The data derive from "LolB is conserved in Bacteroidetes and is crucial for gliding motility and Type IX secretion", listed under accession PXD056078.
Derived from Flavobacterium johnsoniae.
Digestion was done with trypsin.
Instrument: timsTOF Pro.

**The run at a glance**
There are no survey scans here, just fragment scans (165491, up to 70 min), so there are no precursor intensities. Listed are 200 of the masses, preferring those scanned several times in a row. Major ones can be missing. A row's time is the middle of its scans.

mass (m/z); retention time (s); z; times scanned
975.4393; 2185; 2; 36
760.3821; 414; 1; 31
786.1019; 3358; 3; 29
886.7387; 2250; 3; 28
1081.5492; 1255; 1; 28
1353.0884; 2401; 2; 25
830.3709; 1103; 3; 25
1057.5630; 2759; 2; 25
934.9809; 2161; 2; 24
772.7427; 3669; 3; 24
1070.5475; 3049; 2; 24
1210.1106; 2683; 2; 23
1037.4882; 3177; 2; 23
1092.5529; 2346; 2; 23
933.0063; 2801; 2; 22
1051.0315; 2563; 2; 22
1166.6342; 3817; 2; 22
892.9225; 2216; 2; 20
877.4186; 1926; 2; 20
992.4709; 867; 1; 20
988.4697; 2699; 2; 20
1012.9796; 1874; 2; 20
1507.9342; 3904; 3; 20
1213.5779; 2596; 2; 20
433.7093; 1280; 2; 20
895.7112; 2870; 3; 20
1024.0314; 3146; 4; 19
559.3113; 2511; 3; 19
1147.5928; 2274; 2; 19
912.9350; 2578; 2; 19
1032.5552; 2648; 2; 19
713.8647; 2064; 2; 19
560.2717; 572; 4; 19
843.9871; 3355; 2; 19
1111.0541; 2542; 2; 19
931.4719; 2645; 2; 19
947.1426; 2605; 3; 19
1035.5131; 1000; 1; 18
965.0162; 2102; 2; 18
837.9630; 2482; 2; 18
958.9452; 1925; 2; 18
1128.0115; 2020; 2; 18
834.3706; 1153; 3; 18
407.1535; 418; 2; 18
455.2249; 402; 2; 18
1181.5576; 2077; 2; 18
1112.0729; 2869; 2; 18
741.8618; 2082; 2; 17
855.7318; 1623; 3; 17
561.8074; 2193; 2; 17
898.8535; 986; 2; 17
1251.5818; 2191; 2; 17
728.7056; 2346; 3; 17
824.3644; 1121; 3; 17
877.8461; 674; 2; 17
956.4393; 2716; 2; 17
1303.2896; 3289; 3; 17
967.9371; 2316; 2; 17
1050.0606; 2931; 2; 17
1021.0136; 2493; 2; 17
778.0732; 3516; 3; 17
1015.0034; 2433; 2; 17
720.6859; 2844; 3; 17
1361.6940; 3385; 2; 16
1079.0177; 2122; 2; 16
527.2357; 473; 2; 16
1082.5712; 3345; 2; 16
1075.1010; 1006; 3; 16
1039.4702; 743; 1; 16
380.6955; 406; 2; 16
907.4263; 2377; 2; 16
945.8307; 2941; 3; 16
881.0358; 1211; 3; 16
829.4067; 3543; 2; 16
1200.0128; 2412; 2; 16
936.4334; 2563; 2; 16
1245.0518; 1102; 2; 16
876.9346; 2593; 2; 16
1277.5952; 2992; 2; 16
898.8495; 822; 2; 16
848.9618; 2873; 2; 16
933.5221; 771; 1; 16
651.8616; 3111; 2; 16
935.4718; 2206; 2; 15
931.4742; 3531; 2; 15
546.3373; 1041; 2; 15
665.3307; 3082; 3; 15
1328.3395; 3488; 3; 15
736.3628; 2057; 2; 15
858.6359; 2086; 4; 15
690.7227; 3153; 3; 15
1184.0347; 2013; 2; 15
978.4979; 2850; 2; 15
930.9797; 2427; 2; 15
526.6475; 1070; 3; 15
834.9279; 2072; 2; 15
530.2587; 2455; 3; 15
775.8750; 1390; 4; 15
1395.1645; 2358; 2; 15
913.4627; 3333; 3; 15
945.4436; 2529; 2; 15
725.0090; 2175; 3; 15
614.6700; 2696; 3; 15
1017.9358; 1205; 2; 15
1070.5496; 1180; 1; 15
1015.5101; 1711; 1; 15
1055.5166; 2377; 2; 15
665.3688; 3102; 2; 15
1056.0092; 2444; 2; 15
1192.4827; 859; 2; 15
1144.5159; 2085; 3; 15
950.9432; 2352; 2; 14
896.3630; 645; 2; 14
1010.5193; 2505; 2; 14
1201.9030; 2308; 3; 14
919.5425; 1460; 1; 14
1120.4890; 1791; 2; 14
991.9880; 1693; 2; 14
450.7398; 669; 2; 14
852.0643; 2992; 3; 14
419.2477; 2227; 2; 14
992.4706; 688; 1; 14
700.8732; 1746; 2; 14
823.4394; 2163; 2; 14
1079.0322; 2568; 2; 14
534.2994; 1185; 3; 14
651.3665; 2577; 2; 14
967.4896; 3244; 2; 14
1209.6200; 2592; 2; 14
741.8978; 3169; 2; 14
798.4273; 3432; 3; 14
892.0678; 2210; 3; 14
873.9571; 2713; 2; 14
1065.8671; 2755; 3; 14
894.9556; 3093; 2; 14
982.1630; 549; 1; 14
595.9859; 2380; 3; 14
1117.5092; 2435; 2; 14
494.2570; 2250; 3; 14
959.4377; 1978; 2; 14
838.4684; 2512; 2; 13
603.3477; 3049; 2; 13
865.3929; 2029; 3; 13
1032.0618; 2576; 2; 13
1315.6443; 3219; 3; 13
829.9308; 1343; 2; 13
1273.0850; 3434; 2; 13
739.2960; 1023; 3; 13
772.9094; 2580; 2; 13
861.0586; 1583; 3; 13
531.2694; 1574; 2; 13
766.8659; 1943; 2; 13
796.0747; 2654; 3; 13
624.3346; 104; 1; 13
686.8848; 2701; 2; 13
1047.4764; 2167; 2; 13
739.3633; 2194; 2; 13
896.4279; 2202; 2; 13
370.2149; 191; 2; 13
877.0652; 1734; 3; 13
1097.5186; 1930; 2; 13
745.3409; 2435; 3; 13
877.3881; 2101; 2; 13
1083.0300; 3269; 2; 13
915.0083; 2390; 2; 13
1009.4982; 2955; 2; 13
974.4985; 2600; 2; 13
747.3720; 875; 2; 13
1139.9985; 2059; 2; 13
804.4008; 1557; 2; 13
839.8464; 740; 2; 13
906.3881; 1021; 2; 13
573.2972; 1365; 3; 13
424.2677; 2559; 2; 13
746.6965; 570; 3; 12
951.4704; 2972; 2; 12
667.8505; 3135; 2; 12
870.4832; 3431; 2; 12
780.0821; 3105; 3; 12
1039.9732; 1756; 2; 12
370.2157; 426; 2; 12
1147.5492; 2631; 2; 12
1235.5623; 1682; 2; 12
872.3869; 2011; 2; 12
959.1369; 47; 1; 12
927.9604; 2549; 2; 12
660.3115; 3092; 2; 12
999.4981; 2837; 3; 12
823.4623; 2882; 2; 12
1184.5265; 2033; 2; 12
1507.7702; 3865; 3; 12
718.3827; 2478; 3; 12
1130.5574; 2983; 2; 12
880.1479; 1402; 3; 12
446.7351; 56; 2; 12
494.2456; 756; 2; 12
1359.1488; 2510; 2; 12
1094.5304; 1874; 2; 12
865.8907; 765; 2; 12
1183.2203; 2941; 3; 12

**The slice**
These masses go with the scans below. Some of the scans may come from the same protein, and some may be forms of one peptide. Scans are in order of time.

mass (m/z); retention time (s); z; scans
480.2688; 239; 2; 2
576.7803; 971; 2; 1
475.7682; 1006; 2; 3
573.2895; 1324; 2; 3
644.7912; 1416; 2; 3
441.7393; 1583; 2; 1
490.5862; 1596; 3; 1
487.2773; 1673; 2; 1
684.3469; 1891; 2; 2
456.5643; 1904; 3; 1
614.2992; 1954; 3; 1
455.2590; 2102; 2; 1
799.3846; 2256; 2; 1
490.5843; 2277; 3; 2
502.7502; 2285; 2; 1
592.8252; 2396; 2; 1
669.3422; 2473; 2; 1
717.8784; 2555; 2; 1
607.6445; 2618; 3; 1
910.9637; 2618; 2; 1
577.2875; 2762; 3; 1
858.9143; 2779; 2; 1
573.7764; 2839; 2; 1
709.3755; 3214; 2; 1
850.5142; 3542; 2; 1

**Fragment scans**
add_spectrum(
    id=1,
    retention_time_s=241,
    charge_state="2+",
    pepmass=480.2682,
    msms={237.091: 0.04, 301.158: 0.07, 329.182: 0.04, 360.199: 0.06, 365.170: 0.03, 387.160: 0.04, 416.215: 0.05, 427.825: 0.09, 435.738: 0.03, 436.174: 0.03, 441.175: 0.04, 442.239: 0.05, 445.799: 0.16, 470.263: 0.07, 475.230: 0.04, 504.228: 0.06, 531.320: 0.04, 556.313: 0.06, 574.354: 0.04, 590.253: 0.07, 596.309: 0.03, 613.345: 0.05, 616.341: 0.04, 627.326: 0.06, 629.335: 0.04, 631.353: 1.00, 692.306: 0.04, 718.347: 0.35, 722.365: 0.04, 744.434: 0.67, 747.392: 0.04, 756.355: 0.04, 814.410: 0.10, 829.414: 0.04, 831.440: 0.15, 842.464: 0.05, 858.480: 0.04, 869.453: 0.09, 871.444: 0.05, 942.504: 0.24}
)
Sequence: TNIGSRPSK
Confidence: almost certain
From: Phosphoenolpyruvate carboxylase (SAMN05444388_11547, A0A1M5UYW8)
What each peak is:
- b3+, 329.182
- y6-H2O+, 613.345
- b6+, 629.335
- y6+, 631.353
- y7+, 744.434
- y8+, 858.480

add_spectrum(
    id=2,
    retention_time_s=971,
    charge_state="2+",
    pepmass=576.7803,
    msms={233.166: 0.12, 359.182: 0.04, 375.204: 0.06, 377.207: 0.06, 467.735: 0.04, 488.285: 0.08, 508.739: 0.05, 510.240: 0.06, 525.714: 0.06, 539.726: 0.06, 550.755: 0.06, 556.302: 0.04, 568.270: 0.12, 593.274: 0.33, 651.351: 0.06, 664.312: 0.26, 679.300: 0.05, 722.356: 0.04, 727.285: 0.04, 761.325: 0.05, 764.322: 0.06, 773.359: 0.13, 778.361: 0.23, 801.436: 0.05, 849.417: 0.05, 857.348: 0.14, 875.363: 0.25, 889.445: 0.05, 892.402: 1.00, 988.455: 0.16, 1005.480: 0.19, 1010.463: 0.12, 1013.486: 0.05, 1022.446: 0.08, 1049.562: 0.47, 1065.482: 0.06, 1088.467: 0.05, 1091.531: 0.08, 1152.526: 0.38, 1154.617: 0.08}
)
Sequence: FLNNASETEK
Confidence: almost certain
From: Phosphoenolpyruvate carboxylase (SAMN05444388_11547, A0A1M5UYW8)
What each peak is:
- a2+, 233.166
- b3+, 375.204
- y3+, 377.207
- parent-NH3++, 568.270
- y5+, 593.274
- y6+, 664.312
- y7-NH3+, 761.325
- y7+, 778.361
- y8-NH3+, 875.363
- y8+, 892.402
- b9-H2O+, 988.455
- y9+, 1005.480

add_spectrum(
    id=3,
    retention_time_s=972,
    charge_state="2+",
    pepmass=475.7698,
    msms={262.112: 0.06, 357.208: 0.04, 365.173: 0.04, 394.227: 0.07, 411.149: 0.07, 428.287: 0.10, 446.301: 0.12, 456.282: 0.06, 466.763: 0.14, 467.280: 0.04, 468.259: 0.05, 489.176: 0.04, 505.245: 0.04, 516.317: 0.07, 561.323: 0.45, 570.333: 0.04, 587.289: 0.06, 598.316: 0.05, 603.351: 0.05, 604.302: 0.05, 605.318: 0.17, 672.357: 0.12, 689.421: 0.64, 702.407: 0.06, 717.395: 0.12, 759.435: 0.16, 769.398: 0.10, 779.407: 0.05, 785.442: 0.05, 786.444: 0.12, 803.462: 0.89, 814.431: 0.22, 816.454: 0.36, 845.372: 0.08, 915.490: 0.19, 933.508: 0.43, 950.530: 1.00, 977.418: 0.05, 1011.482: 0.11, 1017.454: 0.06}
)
Sequence: FNKDVLSK
Confidence: almost certain
From: Phosphoenolpyruvate carboxylase (SAMN05444388_11547, A0A1M5UYW8)
What each peak is:
- y4-H2O+, 428.287
- y4+, 446.301
- int KDVL, 456.282
- parent-H2O++, 466.763
- b4+, 505.245
- y5+, 561.323
- b5-NH3+, 587.289
- b5+, 604.302
- y6+, 689.421
- b6+, 717.395
- y7-H2O+, 785.442
- y7-NH3+, 786.444
- y7+, 803.462
- parent+, 950.530

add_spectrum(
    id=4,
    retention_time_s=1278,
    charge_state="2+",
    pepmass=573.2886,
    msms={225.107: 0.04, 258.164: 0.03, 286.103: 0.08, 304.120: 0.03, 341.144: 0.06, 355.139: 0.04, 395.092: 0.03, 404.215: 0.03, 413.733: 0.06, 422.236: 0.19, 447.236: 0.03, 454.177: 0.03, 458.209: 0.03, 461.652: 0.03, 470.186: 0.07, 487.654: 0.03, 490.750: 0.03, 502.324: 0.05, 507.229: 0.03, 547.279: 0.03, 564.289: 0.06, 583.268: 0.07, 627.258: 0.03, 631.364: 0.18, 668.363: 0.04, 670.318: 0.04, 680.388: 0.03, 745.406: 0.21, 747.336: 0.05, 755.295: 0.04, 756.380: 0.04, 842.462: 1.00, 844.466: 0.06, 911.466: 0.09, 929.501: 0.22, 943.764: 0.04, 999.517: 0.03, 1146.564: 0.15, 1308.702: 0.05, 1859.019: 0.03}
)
Sequence: ESSPNEELIK
Confidence: almost certain
From: Phosphoenolpyruvate carboxylase (SAMN05444388_11547, A0A1M5UYW8)
What each peak is:
- b3-H2O+, 286.103
- b3+, 304.120
- int PNE, 341.144
- int PNEE, 470.186
- y4+, 502.324
- parent-H2O++, 564.289
- y5+, 631.364
- y6+, 745.406
- b7-H2O+, 755.295
- y7+, 842.462
- y8-H2O+, 911.466
- y8+, 929.501
- y9-NH3+, 999.517

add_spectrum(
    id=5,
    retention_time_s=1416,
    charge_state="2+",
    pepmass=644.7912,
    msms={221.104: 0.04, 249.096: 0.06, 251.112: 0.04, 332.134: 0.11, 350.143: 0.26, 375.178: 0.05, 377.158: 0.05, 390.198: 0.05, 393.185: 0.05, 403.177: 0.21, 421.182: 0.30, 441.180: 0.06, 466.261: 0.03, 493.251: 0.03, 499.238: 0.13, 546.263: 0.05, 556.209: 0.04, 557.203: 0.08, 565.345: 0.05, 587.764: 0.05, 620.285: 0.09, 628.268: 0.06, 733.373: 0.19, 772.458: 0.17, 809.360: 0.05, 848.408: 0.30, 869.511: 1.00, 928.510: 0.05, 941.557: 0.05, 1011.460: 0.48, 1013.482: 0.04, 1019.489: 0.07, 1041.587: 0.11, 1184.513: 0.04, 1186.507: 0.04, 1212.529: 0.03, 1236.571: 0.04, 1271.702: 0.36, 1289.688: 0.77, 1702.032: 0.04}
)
Sequence: NYYDLTEDQK
Confidence: almost certain
From: Phosphoenolpyruvate carboxylase (SAMN05444388_11547, A0A1M5UYW8)
What each peak is:
- y3+, 390.198
- b3+, 441.180
- b4+, 556.209
- y9++, 587.764
- y5+, 620.285
- y6+, 733.373
- y7+, 848.408
- y8+, 1011.460

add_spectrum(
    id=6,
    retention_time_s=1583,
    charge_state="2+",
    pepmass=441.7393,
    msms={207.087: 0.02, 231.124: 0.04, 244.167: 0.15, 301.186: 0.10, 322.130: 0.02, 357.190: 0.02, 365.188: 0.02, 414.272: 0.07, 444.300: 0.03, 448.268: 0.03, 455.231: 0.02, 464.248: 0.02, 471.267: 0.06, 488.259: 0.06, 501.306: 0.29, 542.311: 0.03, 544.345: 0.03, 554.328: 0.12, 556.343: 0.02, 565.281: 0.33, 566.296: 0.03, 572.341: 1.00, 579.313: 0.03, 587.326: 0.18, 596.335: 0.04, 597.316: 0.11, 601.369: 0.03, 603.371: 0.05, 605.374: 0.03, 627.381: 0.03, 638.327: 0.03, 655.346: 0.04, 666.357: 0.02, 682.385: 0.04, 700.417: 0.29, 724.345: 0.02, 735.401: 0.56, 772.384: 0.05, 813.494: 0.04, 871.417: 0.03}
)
Sequence: FYASLGPK
Confidence: almost certain
From: Phosphoenolpyruvate carboxylase (SAMN05444388_11547, A0A1M5UYW8)
What each peak is:
- y2+, 244.167
- y3+, 301.186
- y4+, 414.272
- y5+, 501.306
- y6-H2O+, 554.328
- y6+, 572.341
- y7+, 735.401

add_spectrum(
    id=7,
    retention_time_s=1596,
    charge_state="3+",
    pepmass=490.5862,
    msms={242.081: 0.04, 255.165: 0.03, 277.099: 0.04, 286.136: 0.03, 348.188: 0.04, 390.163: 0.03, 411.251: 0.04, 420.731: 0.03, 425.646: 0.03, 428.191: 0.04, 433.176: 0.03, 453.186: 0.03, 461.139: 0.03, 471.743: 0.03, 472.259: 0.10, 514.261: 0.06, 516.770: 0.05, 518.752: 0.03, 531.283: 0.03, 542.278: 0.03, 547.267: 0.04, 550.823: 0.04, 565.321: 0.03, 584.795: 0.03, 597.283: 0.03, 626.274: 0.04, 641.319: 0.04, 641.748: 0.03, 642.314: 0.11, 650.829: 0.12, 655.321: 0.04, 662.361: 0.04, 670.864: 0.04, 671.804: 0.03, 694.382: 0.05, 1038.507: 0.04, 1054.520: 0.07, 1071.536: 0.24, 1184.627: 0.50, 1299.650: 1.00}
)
Sequence: AVDLETFEHPRR
Confidence: almost certain
From: tRNA/rRNA methyltransferase (SpoU) (Fjoh_3896, A5FD10)
What each peak is:
- b3+, 286.136
- y3-NH3+, 411.251
- y7++, 471.743
- y4+, 565.321
- y10-H2O++, 641.319
- y5+, 694.382
- y8-NH3+, 1054.520
- y8+, 1071.536
- y9+, 1184.627
- y10+, 1299.650

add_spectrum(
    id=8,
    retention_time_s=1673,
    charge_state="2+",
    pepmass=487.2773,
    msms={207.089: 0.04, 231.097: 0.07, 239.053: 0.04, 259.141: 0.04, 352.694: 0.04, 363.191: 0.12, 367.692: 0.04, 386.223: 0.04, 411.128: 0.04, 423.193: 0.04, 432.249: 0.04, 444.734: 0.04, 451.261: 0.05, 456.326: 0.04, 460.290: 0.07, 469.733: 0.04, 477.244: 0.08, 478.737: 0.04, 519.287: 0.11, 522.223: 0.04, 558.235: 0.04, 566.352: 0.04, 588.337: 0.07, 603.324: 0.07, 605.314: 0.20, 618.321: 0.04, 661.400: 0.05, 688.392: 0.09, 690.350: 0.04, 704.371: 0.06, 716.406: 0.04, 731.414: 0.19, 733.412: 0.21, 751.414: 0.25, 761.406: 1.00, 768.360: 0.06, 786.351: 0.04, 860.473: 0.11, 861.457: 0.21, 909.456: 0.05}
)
Sequence: LVGVELSEK
Confidence: highly likely
From: tRNA/rRNA methyltransferase (SpoU) (Fjoh_3896, A5FD10)
What each peak is:
- y6++, 352.694
- y3+, 363.191
- y5+, 605.314
- y6+, 704.371
- y7+, 761.406
- y8+, 860.473

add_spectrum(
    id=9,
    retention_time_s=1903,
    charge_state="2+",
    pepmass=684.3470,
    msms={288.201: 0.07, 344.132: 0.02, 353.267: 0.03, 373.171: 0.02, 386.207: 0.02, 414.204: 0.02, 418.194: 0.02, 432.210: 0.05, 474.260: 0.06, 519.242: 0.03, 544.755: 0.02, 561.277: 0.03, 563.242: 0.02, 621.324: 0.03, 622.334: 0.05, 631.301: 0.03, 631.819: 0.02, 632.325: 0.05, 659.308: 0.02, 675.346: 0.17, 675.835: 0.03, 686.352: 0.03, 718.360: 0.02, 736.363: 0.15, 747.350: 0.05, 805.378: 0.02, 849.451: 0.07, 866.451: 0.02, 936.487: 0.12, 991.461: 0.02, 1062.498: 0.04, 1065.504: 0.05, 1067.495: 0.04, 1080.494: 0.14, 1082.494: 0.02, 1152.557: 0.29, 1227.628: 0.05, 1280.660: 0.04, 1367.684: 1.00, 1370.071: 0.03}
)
Sequence: SKSESLDFADLR
Confidence: almost certain
From: Phosphoenolpyruvate carboxylase (SAMN05444388_11547, A0A1M5UYW8)
What each peak is:
- y2+, 288.201
- y3-NH3+, 386.207
- b4-H2O+, 414.204
- b4+, 432.210
- y4+, 474.260
- b5+, 519.242
- y5+, 621.324
- y11-H2O++, 631.819
- b6+, 632.325
- parent-H2O++, 675.346
- parent-NH3++, 675.835
- y6-H2O+, 718.360
- y6+, 736.363
- b7+, 747.350
- y7+, 849.451
- y8+, 936.487
- y9+, 1065.504
- b10+, 1080.494
- y10+, 1152.557
- y11+, 1280.660
- parent+, 1367.684

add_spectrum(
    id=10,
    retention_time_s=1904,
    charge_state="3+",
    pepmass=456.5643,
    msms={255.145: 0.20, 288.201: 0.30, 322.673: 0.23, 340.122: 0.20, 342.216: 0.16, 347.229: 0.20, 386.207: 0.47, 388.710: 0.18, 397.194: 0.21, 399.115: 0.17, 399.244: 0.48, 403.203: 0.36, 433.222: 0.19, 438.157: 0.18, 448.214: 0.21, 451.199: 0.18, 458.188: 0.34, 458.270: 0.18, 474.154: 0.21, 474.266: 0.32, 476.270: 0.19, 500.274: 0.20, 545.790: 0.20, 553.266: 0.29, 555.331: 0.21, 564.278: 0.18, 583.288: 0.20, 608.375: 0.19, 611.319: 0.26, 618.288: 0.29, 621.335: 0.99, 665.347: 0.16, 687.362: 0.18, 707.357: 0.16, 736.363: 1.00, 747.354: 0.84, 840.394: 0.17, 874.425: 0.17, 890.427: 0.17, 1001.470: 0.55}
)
Same neutral mass as scan 9, at another charge and at about the same time. Shared peaks include that scan's b7+, y2+, y4+, y5+ and y6+.
Sequence: SKSESLDFADLR
Confidence: highly likely
From: Phosphoenolpyruvate carboxylase (SAMN05444388_11547, A0A1M5UYW8)
What each peak is:
- y2+, 288.201
- y3-NH3+, 386.207
- y4+, 474.266
- y5+, 621.335
- y6+, 736.363
- b7+, 747.354

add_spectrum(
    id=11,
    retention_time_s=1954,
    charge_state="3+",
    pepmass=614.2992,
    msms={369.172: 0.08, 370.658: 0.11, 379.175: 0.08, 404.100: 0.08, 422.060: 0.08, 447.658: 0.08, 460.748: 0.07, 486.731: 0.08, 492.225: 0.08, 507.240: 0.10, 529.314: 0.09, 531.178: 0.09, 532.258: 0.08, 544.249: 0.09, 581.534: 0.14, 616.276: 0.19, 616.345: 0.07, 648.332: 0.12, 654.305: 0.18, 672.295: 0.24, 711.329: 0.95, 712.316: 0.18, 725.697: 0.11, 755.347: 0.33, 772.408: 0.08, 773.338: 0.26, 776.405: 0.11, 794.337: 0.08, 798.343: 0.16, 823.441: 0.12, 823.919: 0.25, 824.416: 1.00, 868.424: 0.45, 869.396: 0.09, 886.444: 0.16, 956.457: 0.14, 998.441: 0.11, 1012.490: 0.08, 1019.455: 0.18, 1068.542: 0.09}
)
Sequence: SRGNEQTIMLGFSDGTK
Confidence: almost certain
From: Phosphoenolpyruvate carboxylase (SAMN05444388_11547, A0A1M5UYW8)
What each peak is:
- y5+, 507.240
- b5+, 544.249
- y6+, 654.305
- b6+, 672.295
- y7+, 711.329
- b7-H2O+, 755.347
- y8+, 824.416
- b8-H2O+, 868.424
- b8-NH3+, 869.396
- b8+, 886.444
- y10+, 1068.542

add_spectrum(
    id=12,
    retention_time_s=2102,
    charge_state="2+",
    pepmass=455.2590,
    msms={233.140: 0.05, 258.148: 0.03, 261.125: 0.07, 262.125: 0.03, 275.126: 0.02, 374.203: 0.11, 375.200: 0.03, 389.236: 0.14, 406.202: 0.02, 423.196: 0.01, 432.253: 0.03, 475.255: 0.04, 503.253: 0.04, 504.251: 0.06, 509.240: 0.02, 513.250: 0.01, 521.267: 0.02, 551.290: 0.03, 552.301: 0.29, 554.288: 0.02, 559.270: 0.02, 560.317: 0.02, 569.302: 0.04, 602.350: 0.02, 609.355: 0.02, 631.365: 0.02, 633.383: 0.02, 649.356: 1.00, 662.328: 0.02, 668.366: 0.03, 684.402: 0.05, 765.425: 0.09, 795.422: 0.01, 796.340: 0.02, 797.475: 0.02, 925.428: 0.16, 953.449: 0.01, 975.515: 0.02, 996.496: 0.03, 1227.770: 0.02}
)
Sequence: FIPYLEK
Confidence: more likely than not
From: Phosphoenolpyruvate carboxylase (SAMN05444388_11547, A0A1M5UYW8), if the peptide is right
What each peak is:
- y2-H2O+, 258.148
- int PY, 261.125
- y3+, 389.236
- int PYLE, 503.253
- b4+, 521.267
- y4+, 552.301
- y5+, 649.356

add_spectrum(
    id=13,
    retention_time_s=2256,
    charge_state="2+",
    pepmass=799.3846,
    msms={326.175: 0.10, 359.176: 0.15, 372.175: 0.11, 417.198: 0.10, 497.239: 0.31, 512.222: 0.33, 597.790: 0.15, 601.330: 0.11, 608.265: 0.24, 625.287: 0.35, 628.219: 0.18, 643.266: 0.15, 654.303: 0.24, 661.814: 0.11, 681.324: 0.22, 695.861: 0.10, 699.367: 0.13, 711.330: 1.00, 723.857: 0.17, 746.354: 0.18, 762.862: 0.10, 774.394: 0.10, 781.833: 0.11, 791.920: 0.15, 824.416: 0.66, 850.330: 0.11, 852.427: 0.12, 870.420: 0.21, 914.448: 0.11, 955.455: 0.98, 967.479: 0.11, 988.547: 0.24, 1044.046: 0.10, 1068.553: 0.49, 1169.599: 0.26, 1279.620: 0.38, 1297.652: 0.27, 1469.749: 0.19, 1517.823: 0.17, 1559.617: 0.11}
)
Compared with scan 11, this peptide measures about 243.12 Da lighter. Recurring here: scan 11's y6+, y7+, y8+ and y10+.
Sequence: GNEQTIMLGFSDGTK
Confidence: almost certain
From: Phosphoenolpyruvate carboxylase (SAMN05444388_11547, A0A1M5UYW8)
What each peak is:
- b6-H2O+, 625.287
- y6+, 654.303
- y7+, 711.330
- y8+, 824.416
- b8-NH3+, 870.420
- y9+, 955.455
- y10+, 1068.553
- y11+, 1169.599
- y12-H2O+, 1279.620
- y12+, 1297.652

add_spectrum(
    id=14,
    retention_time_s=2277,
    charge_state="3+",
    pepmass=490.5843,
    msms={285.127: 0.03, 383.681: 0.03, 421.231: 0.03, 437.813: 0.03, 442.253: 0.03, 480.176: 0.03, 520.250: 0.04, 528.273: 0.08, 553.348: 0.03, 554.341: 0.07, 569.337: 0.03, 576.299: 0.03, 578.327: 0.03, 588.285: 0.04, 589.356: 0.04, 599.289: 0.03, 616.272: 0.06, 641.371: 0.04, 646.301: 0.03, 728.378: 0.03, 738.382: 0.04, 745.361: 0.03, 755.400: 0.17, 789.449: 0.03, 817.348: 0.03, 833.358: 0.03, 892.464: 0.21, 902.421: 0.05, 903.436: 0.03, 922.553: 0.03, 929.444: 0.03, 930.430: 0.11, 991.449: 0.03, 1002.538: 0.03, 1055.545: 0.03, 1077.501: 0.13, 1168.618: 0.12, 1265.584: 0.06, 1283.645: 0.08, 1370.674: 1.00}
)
Sequence: VSDLYHNSLFFK
Confidence: almost certain
From: Phosphoenolpyruvate carboxylase (SAMN05444388_11547, A0A1M5UYW8)
What each peak is:
- y8++, 528.273
- y4+, 554.341
- y9-NH3++, 576.299
- y5+, 641.371
- y6-NH3+, 738.382
- y6+, 755.400
- y7+, 892.464
- y8+, 1055.545
- y9+, 1168.618
- y10+, 1283.645
- y11+, 1370.674

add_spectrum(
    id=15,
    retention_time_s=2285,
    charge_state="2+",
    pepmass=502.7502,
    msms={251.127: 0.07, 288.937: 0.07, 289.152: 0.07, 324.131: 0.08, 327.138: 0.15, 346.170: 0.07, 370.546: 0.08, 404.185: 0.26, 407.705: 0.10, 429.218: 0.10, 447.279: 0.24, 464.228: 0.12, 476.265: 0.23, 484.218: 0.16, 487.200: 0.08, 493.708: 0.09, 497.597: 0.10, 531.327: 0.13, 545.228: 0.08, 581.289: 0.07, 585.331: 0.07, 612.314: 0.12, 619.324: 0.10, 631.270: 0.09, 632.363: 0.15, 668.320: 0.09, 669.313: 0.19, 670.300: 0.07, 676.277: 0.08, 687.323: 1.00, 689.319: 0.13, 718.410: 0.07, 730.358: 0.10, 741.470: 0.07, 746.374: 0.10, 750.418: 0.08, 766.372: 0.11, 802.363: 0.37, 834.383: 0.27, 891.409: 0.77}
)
Sequence: LGFWPGGDR
Confidence: almost certain
From: Phosphoenolpyruvate carboxylase (SAMN05444388_11547, A0A1M5UYW8)
What each peak is:
- y5++, 251.127
- y4+, 404.185
- y5-NH3+, 484.218
- y6-H2O+, 669.313
- y6-NH3+, 670.300
- y6+, 687.323
- y7+, 834.383
- y8+, 891.409

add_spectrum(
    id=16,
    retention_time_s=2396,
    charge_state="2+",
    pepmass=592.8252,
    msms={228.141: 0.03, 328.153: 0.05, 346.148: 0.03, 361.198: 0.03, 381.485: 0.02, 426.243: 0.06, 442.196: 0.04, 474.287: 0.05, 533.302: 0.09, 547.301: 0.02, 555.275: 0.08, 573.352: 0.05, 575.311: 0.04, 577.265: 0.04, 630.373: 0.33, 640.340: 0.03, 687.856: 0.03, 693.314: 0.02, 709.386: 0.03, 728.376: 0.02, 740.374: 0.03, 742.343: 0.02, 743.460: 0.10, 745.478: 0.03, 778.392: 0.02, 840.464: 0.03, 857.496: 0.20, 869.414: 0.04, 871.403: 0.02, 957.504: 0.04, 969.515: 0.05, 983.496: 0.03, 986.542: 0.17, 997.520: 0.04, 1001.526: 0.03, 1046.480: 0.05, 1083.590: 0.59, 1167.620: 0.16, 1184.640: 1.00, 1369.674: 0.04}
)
Sequence: TPENLGVLWR
Confidence: almost certain
From: tRNA/rRNA methyltransferase (SpoU) (Fjoh_3896, A5FD10)
What each peak is:
- b3+, 328.153
- y2+, 361.198
- b4+, 442.196
- y3+, 474.287
- y9-H2O++, 533.302
- b5+, 555.275
- y4+, 573.352
- y5+, 630.373
- y6+, 743.460
- y7-NH3+, 840.464
- y7+, 857.496
- y8-NH3+, 969.515
- y8+, 986.542
- y9+, 1083.590
- parent+, 1184.640

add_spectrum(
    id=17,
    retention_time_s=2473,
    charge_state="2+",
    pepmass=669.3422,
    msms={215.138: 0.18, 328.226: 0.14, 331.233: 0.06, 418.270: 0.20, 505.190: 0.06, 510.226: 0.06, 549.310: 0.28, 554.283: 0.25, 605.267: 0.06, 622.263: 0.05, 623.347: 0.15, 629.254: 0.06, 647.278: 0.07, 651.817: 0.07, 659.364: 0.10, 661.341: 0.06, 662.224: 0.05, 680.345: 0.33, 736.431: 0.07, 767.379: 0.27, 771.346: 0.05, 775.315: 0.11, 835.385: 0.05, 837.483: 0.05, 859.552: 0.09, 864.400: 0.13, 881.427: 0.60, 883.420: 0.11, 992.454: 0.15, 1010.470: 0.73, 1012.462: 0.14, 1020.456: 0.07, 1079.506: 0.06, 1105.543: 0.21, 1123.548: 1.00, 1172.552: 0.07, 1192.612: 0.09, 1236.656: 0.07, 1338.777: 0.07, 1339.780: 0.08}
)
Sequence: TLLENSMMSLAK
Confidence: almost certain
From: Phosphoenolpyruvate carboxylase (SAMN05444388_11547, A0A1M5UYW8)
What each peak is:
- b2+, 215.138
- b3+, 328.226
- y3+, 331.233
- y4+, 418.270
- y5+, 549.310
- b5-NH3+, 554.283
- y6+, 680.345
- y7+, 767.379
- y8-NH3+, 864.400
- y8+, 881.427
- y9-H2O+, 992.454
- y9+, 1010.470
- y10-H2O+, 1105.543
- y10+, 1123.548
- y11+, 1236.656

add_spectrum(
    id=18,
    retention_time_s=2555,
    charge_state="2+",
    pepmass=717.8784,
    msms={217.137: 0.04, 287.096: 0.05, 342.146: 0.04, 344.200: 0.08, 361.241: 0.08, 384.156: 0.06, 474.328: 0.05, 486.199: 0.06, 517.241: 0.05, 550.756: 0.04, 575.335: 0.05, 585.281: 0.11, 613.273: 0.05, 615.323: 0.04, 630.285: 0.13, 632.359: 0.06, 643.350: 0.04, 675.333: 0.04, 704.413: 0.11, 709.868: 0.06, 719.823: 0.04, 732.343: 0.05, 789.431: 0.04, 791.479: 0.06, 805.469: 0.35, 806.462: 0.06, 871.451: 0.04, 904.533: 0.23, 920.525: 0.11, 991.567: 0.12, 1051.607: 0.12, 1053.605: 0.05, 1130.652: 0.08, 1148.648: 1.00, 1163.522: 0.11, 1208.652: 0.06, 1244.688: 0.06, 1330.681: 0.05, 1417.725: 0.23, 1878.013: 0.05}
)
Sequence: DGNPFVTTEITLK
Confidence: almost certain
From: Phosphoenolpyruvate carboxylase (SAMN05444388_11547, A0A1M5UYW8)
What each peak is:
- b3+, 287.096
- y6-NH3++, 344.200
- y3+, 361.241
- b4+, 384.156
- y4+, 474.328
- b6-NH3+, 613.273
- b6+, 630.285
- int PFVTTE, 675.333
- y6+, 704.413
- y7+, 805.469
- y8+, 904.533
- y9+, 1051.607
- y10-H2O+, 1130.652
- y10+, 1148.648
- y11-H2O+, 1244.688

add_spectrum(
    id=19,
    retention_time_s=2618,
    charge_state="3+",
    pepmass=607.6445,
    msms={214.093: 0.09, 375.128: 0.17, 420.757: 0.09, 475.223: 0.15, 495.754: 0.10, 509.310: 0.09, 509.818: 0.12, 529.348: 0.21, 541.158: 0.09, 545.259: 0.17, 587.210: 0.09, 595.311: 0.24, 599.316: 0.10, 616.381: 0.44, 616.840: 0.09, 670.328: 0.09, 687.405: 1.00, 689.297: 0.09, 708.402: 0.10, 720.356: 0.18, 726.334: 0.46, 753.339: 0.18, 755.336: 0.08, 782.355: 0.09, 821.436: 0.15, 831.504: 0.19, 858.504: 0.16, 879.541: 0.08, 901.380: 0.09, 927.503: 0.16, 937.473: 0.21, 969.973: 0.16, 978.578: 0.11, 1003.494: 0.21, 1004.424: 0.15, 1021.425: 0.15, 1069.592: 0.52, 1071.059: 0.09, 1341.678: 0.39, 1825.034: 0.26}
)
Sequence: TLMENYPDGIASIQIR
Confidence: highly likely
From: Phosphoenolpyruvate carboxylase (SAMN05444388_11547, A0A1M5UYW8)
What each peak is:
- y8-NH3++, 420.757
- b4+, 475.223
- y4+, 529.348
- y5+, 616.381
- y11++, 616.840
- y6+, 687.405
- b9+, 1021.425
- y10+, 1069.592

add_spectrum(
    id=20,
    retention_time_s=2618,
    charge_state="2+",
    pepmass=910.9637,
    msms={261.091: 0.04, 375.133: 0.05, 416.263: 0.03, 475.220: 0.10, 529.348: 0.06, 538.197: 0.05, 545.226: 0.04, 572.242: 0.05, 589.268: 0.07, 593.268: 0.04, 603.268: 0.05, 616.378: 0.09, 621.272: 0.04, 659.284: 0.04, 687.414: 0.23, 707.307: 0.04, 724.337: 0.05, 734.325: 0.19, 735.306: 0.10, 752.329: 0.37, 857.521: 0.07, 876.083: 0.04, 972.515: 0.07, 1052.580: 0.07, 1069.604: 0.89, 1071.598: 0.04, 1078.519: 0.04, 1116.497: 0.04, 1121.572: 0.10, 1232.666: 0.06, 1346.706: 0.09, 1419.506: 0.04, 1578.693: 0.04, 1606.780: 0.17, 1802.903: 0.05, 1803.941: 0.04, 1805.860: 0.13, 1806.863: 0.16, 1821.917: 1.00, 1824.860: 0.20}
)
The same neutral mass as scan 19, at another charge and at about the same time. The peaks in common include that scan's b4+, y4+, y5+, y6+ and y10+.
Sequence: TLMENYPDGIASIQIR
Confidence: almost certain
From: Phosphoenolpyruvate carboxylase (SAMN05444388_11547, A0A1M5UYW8)
What each peak is:
- int ME, 261.091
- int MEN, 375.133
- y3+, 416.263
- b4+, 475.220
- y4+, 529.348
- int MENY, 538.197
- b5-NH3+, 572.242
- b5+, 589.268
- y5+, 616.378
- y6+, 687.414
- a6+, 724.337
- b6-H2O+, 734.325
- b6-NH3+, 735.306
- b6+, 752.329
- y8+, 857.521
- y10-NH3+, 1052.580
- y10+, 1069.604
- b10-H2O+, 1116.497
- y11+, 1232.666
- y12+, 1346.706
- y14+, 1606.780

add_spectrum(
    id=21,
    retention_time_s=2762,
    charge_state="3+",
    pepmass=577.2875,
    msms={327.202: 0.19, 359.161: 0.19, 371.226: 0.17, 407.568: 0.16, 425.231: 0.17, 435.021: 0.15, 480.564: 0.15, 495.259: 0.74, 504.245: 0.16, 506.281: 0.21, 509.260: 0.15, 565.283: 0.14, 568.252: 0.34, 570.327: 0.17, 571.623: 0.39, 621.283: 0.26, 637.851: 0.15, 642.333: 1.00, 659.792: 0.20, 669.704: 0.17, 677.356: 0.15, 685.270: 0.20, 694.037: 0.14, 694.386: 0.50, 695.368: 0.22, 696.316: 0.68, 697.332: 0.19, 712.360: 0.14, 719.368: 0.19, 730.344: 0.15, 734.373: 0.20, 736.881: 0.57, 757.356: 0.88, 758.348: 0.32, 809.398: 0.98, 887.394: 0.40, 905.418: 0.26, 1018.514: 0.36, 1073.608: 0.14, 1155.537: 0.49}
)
Sequence: QETPKEIFDFFSNK
Confidence: highly likely
From: Phosphoenolpyruvate carboxylase (SAMN05444388_11547, A0A1M5UYW8)
What each peak is:
- b3+, 359.161
- y4+, 495.259
- y8++, 509.260
- parent-NH3+++, 571.623
- y5+, 642.333
- y11-H2O++, 677.356
- b6-NH3+, 696.316
- y12++, 736.881
- y6+, 757.356
- b7-NH3+, 809.398
- y7-NH3+, 887.394

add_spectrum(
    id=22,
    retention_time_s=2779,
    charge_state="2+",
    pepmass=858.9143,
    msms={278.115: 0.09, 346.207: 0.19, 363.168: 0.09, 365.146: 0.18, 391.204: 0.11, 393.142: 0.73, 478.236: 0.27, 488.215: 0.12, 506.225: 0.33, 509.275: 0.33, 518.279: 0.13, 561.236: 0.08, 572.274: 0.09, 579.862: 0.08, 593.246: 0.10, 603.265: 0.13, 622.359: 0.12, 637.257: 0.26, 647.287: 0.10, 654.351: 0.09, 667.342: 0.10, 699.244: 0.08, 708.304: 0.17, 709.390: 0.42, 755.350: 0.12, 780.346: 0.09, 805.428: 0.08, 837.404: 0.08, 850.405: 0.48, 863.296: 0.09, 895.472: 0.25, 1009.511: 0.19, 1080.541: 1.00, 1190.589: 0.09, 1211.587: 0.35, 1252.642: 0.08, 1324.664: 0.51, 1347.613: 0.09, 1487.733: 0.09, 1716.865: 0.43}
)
Sequence: DGGYLMANWSIYQAK
Confidence: almost certain
From: Phosphoenolpyruvate carboxylase (SAMN05444388_11547, A0A1M5UYW8)
What each peak is:
- int GGY, 278.115
- y3+, 346.207
- int YQA, 363.168
- a4+, 365.146
- b4+, 393.142
- b5-H2O+, 488.215
- b5+, 506.225
- y4+, 509.275
- y5+, 622.359
- b6+, 637.257
- b7+, 708.304
- y6+, 709.390
- parent-NH3++, 850.405
- y7+, 895.472
- y8+, 1009.511
- y9+, 1080.541
- y10+, 1211.587
- y11+, 1324.664
- y12+, 1487.733

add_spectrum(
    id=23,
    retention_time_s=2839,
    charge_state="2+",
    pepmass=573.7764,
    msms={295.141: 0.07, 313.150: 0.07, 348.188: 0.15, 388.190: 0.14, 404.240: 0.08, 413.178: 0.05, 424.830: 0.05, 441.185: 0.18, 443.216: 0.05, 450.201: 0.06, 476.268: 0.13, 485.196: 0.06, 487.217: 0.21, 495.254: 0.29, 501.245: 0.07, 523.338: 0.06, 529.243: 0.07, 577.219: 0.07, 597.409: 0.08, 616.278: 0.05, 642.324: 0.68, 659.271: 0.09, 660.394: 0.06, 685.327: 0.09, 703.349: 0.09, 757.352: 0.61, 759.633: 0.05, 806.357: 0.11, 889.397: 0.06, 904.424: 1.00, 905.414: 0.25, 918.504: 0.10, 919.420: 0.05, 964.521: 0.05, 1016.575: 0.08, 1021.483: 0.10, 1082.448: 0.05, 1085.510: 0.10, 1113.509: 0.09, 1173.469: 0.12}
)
Relative to scan 21, the neutral mass is about 583.30 Da lighter. The peaks in common include that scan's y4+, y5+ and y6+.
Sequence: EIFDFFSNK
Confidence: almost certain
From: Phosphoenolpyruvate carboxylase (SAMN05444388_11547, A0A1M5UYW8)
What each peak is:
- y5-NH3++, 313.150
- y3+, 348.188
- b4-H2O+, 487.217
- y4+, 495.254
- y5+, 642.324
- y6+, 757.352
- y7+, 904.424

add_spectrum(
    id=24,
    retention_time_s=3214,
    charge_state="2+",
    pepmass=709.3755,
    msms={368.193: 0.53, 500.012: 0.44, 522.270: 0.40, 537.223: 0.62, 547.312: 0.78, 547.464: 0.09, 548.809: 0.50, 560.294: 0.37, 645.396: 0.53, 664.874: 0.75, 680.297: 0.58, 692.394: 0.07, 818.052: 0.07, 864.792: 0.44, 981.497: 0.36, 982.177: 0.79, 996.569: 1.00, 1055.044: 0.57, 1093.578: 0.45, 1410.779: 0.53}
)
Sequence: (pyro)-QNVPGFFGVGTALK
Confidence: about even
From: Phosphoenolpyruvate carboxylase (SAMN05444388_11547, A0A1M5UYW8), if the peptide is right
What each peak is:
- int NVPG, 368.193
- y11++, 547.312
- y7+, 645.396
- y10+, 996.569

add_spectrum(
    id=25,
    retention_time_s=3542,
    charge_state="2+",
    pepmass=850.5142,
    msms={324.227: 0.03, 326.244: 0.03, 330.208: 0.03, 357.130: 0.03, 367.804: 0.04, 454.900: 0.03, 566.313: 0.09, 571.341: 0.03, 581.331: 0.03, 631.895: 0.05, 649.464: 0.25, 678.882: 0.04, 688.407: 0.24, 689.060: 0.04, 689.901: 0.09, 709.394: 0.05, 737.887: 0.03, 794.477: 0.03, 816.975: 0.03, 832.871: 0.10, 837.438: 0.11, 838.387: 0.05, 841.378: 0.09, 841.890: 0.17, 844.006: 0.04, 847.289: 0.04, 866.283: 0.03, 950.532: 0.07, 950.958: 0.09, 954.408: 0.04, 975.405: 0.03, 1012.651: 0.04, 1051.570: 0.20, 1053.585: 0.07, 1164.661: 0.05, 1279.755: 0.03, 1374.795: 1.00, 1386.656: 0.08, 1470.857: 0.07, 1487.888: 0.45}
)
Sequence: IVLPLLTIQQYALSK
Confidence: highly likely
From: Phosphoenolpyruvate carboxylase (SAMN05444388_11547, A0A1M5UYW8)
What each peak is:
- int LPL, 324.227
- b3+, 326.244
- y3-NH3+, 330.208
- y5+, 581.331
- b6+, 649.464
- y6+, 709.394
- y7+, 837.438
- y8+, 950.532
- y9+, 1051.570
- y10+, 1164.661
- y12+, 1374.795
- y13-NH3+, 1470.857
- y13+, 1487.888

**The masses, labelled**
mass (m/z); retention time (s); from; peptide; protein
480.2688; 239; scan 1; TNIGSRPSK; Phosphoenolpyruvate carboxylase (A0A1M5UYW8)
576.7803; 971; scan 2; FLNNASETEK; Phosphoenolpyruvate carboxylase (A0A1M5UYW8)
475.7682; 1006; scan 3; FNKDVLSK; Phosphoenolpyruvate carboxylase (A0A1M5UYW8)
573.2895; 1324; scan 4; ESSPNEELIK; Phosphoenolpyruvate carboxylase (A0A1M5UYW8)
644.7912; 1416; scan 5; NYYDLTEDQK; Phosphoenolpyruvate carboxylase (A0A1M5UYW8)
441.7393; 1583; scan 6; FYASLGPK; Phosphoenolpyruvate carboxylase (A0A1M5UYW8)
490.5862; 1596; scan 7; AVDLETFEHPRR; tRNA/rRNA methyltransferase (SpoU) (A5FD10)
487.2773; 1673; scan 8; LVGVELSEK; tRNA/rRNA methyltransferase (SpoU) (A5FD10)
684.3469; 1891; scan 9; SKSESLDFADLR; Phosphoenolpyruvate carboxylase (A0A1M5UYW8)
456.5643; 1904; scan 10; SKSESLDFADLR; Phosphoenolpyruvate carboxylase (A0A1M5UYW8)
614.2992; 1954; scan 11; SRGNEQTIMLGFSDGTK; Phosphoenolpyruvate carboxylase (A0A1M5UYW8)
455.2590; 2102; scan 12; FIPYLEK (uncertain); Phosphoenolpyruvate carboxylase (A0A1M5UYW8), if the peptide is right
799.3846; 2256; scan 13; GNEQTIMLGFSDGTK; Phosphoenolpyruvate carboxylase (A0A1M5UYW8)
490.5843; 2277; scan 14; VSDLYHNSLFFK; Phosphoenolpyruvate carboxylase (A0A1M5UYW8)
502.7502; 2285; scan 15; LGFWPGGDR; Phosphoenolpyruvate carboxylase (A0A1M5UYW8)
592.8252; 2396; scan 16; TPENLGVLWR; tRNA/rRNA methyltransferase (SpoU) (A5FD10)
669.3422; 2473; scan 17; TLLENSMMSLAK; Phosphoenolpyruvate carboxylase (A0A1M5UYW8)
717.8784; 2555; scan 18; DGNPFVTTEITLK; Phosphoenolpyruvate carboxylase (A0A1M5UYW8)
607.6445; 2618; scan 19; TLMENYPDGIASIQIR; Phosphoenolpyruvate carboxylase (A0A1M5UYW8)
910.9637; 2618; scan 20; TLMENYPDGIASIQIR; Phosphoenolpyruvate carboxylase (A0A1M5UYW8)
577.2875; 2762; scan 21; QETPKEIFDFFSNK; Phosphoenolpyruvate carboxylase (A0A1M5UYW8)
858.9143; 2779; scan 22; DGGYLMANWSIYQAK; Phosphoenolpyruvate carboxylase (A0A1M5UYW8)
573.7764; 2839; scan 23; EIFDFFSNK; Phosphoenolpyruvate carboxylase (A0A1M5UYW8)
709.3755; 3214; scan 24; (pyro)-QNVPGFFGVGTALK (uncertain); Phosphoenolpyruvate carboxylase (A0A1M5UYW8), if the peptide is right
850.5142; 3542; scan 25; IVLPLLTIQQYALSK; Phosphoenolpyruvate carboxylase (A0A1M5UYW8)

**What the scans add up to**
- Scans 1, 2, 3, 4, 5, 6, 9, 10, 11, 13, 14, 15, 17, 18, 19, 20, 21, 22, 23 and 25: 18 peptides of Phosphoenolpyruvate carboxylase (SAMN05444388_11547, A0A1M5UYW8). These scans cover residues 10-17, 54-77, 238-259, 388-397, 505-536, 570-577, 670-678, 680-691, 728-751, 792-807, 810-824 and 831-840 of its 861 residues. Scans 12 and 24 may belong here too.
- Scans 7, 8 and 16: 3 peptides of tRNA/rRNA methyltransferase (SpoU) (Fjoh_3896, A5FD10). These scans cover residues 19-28 and 80-100 of its 152 residues.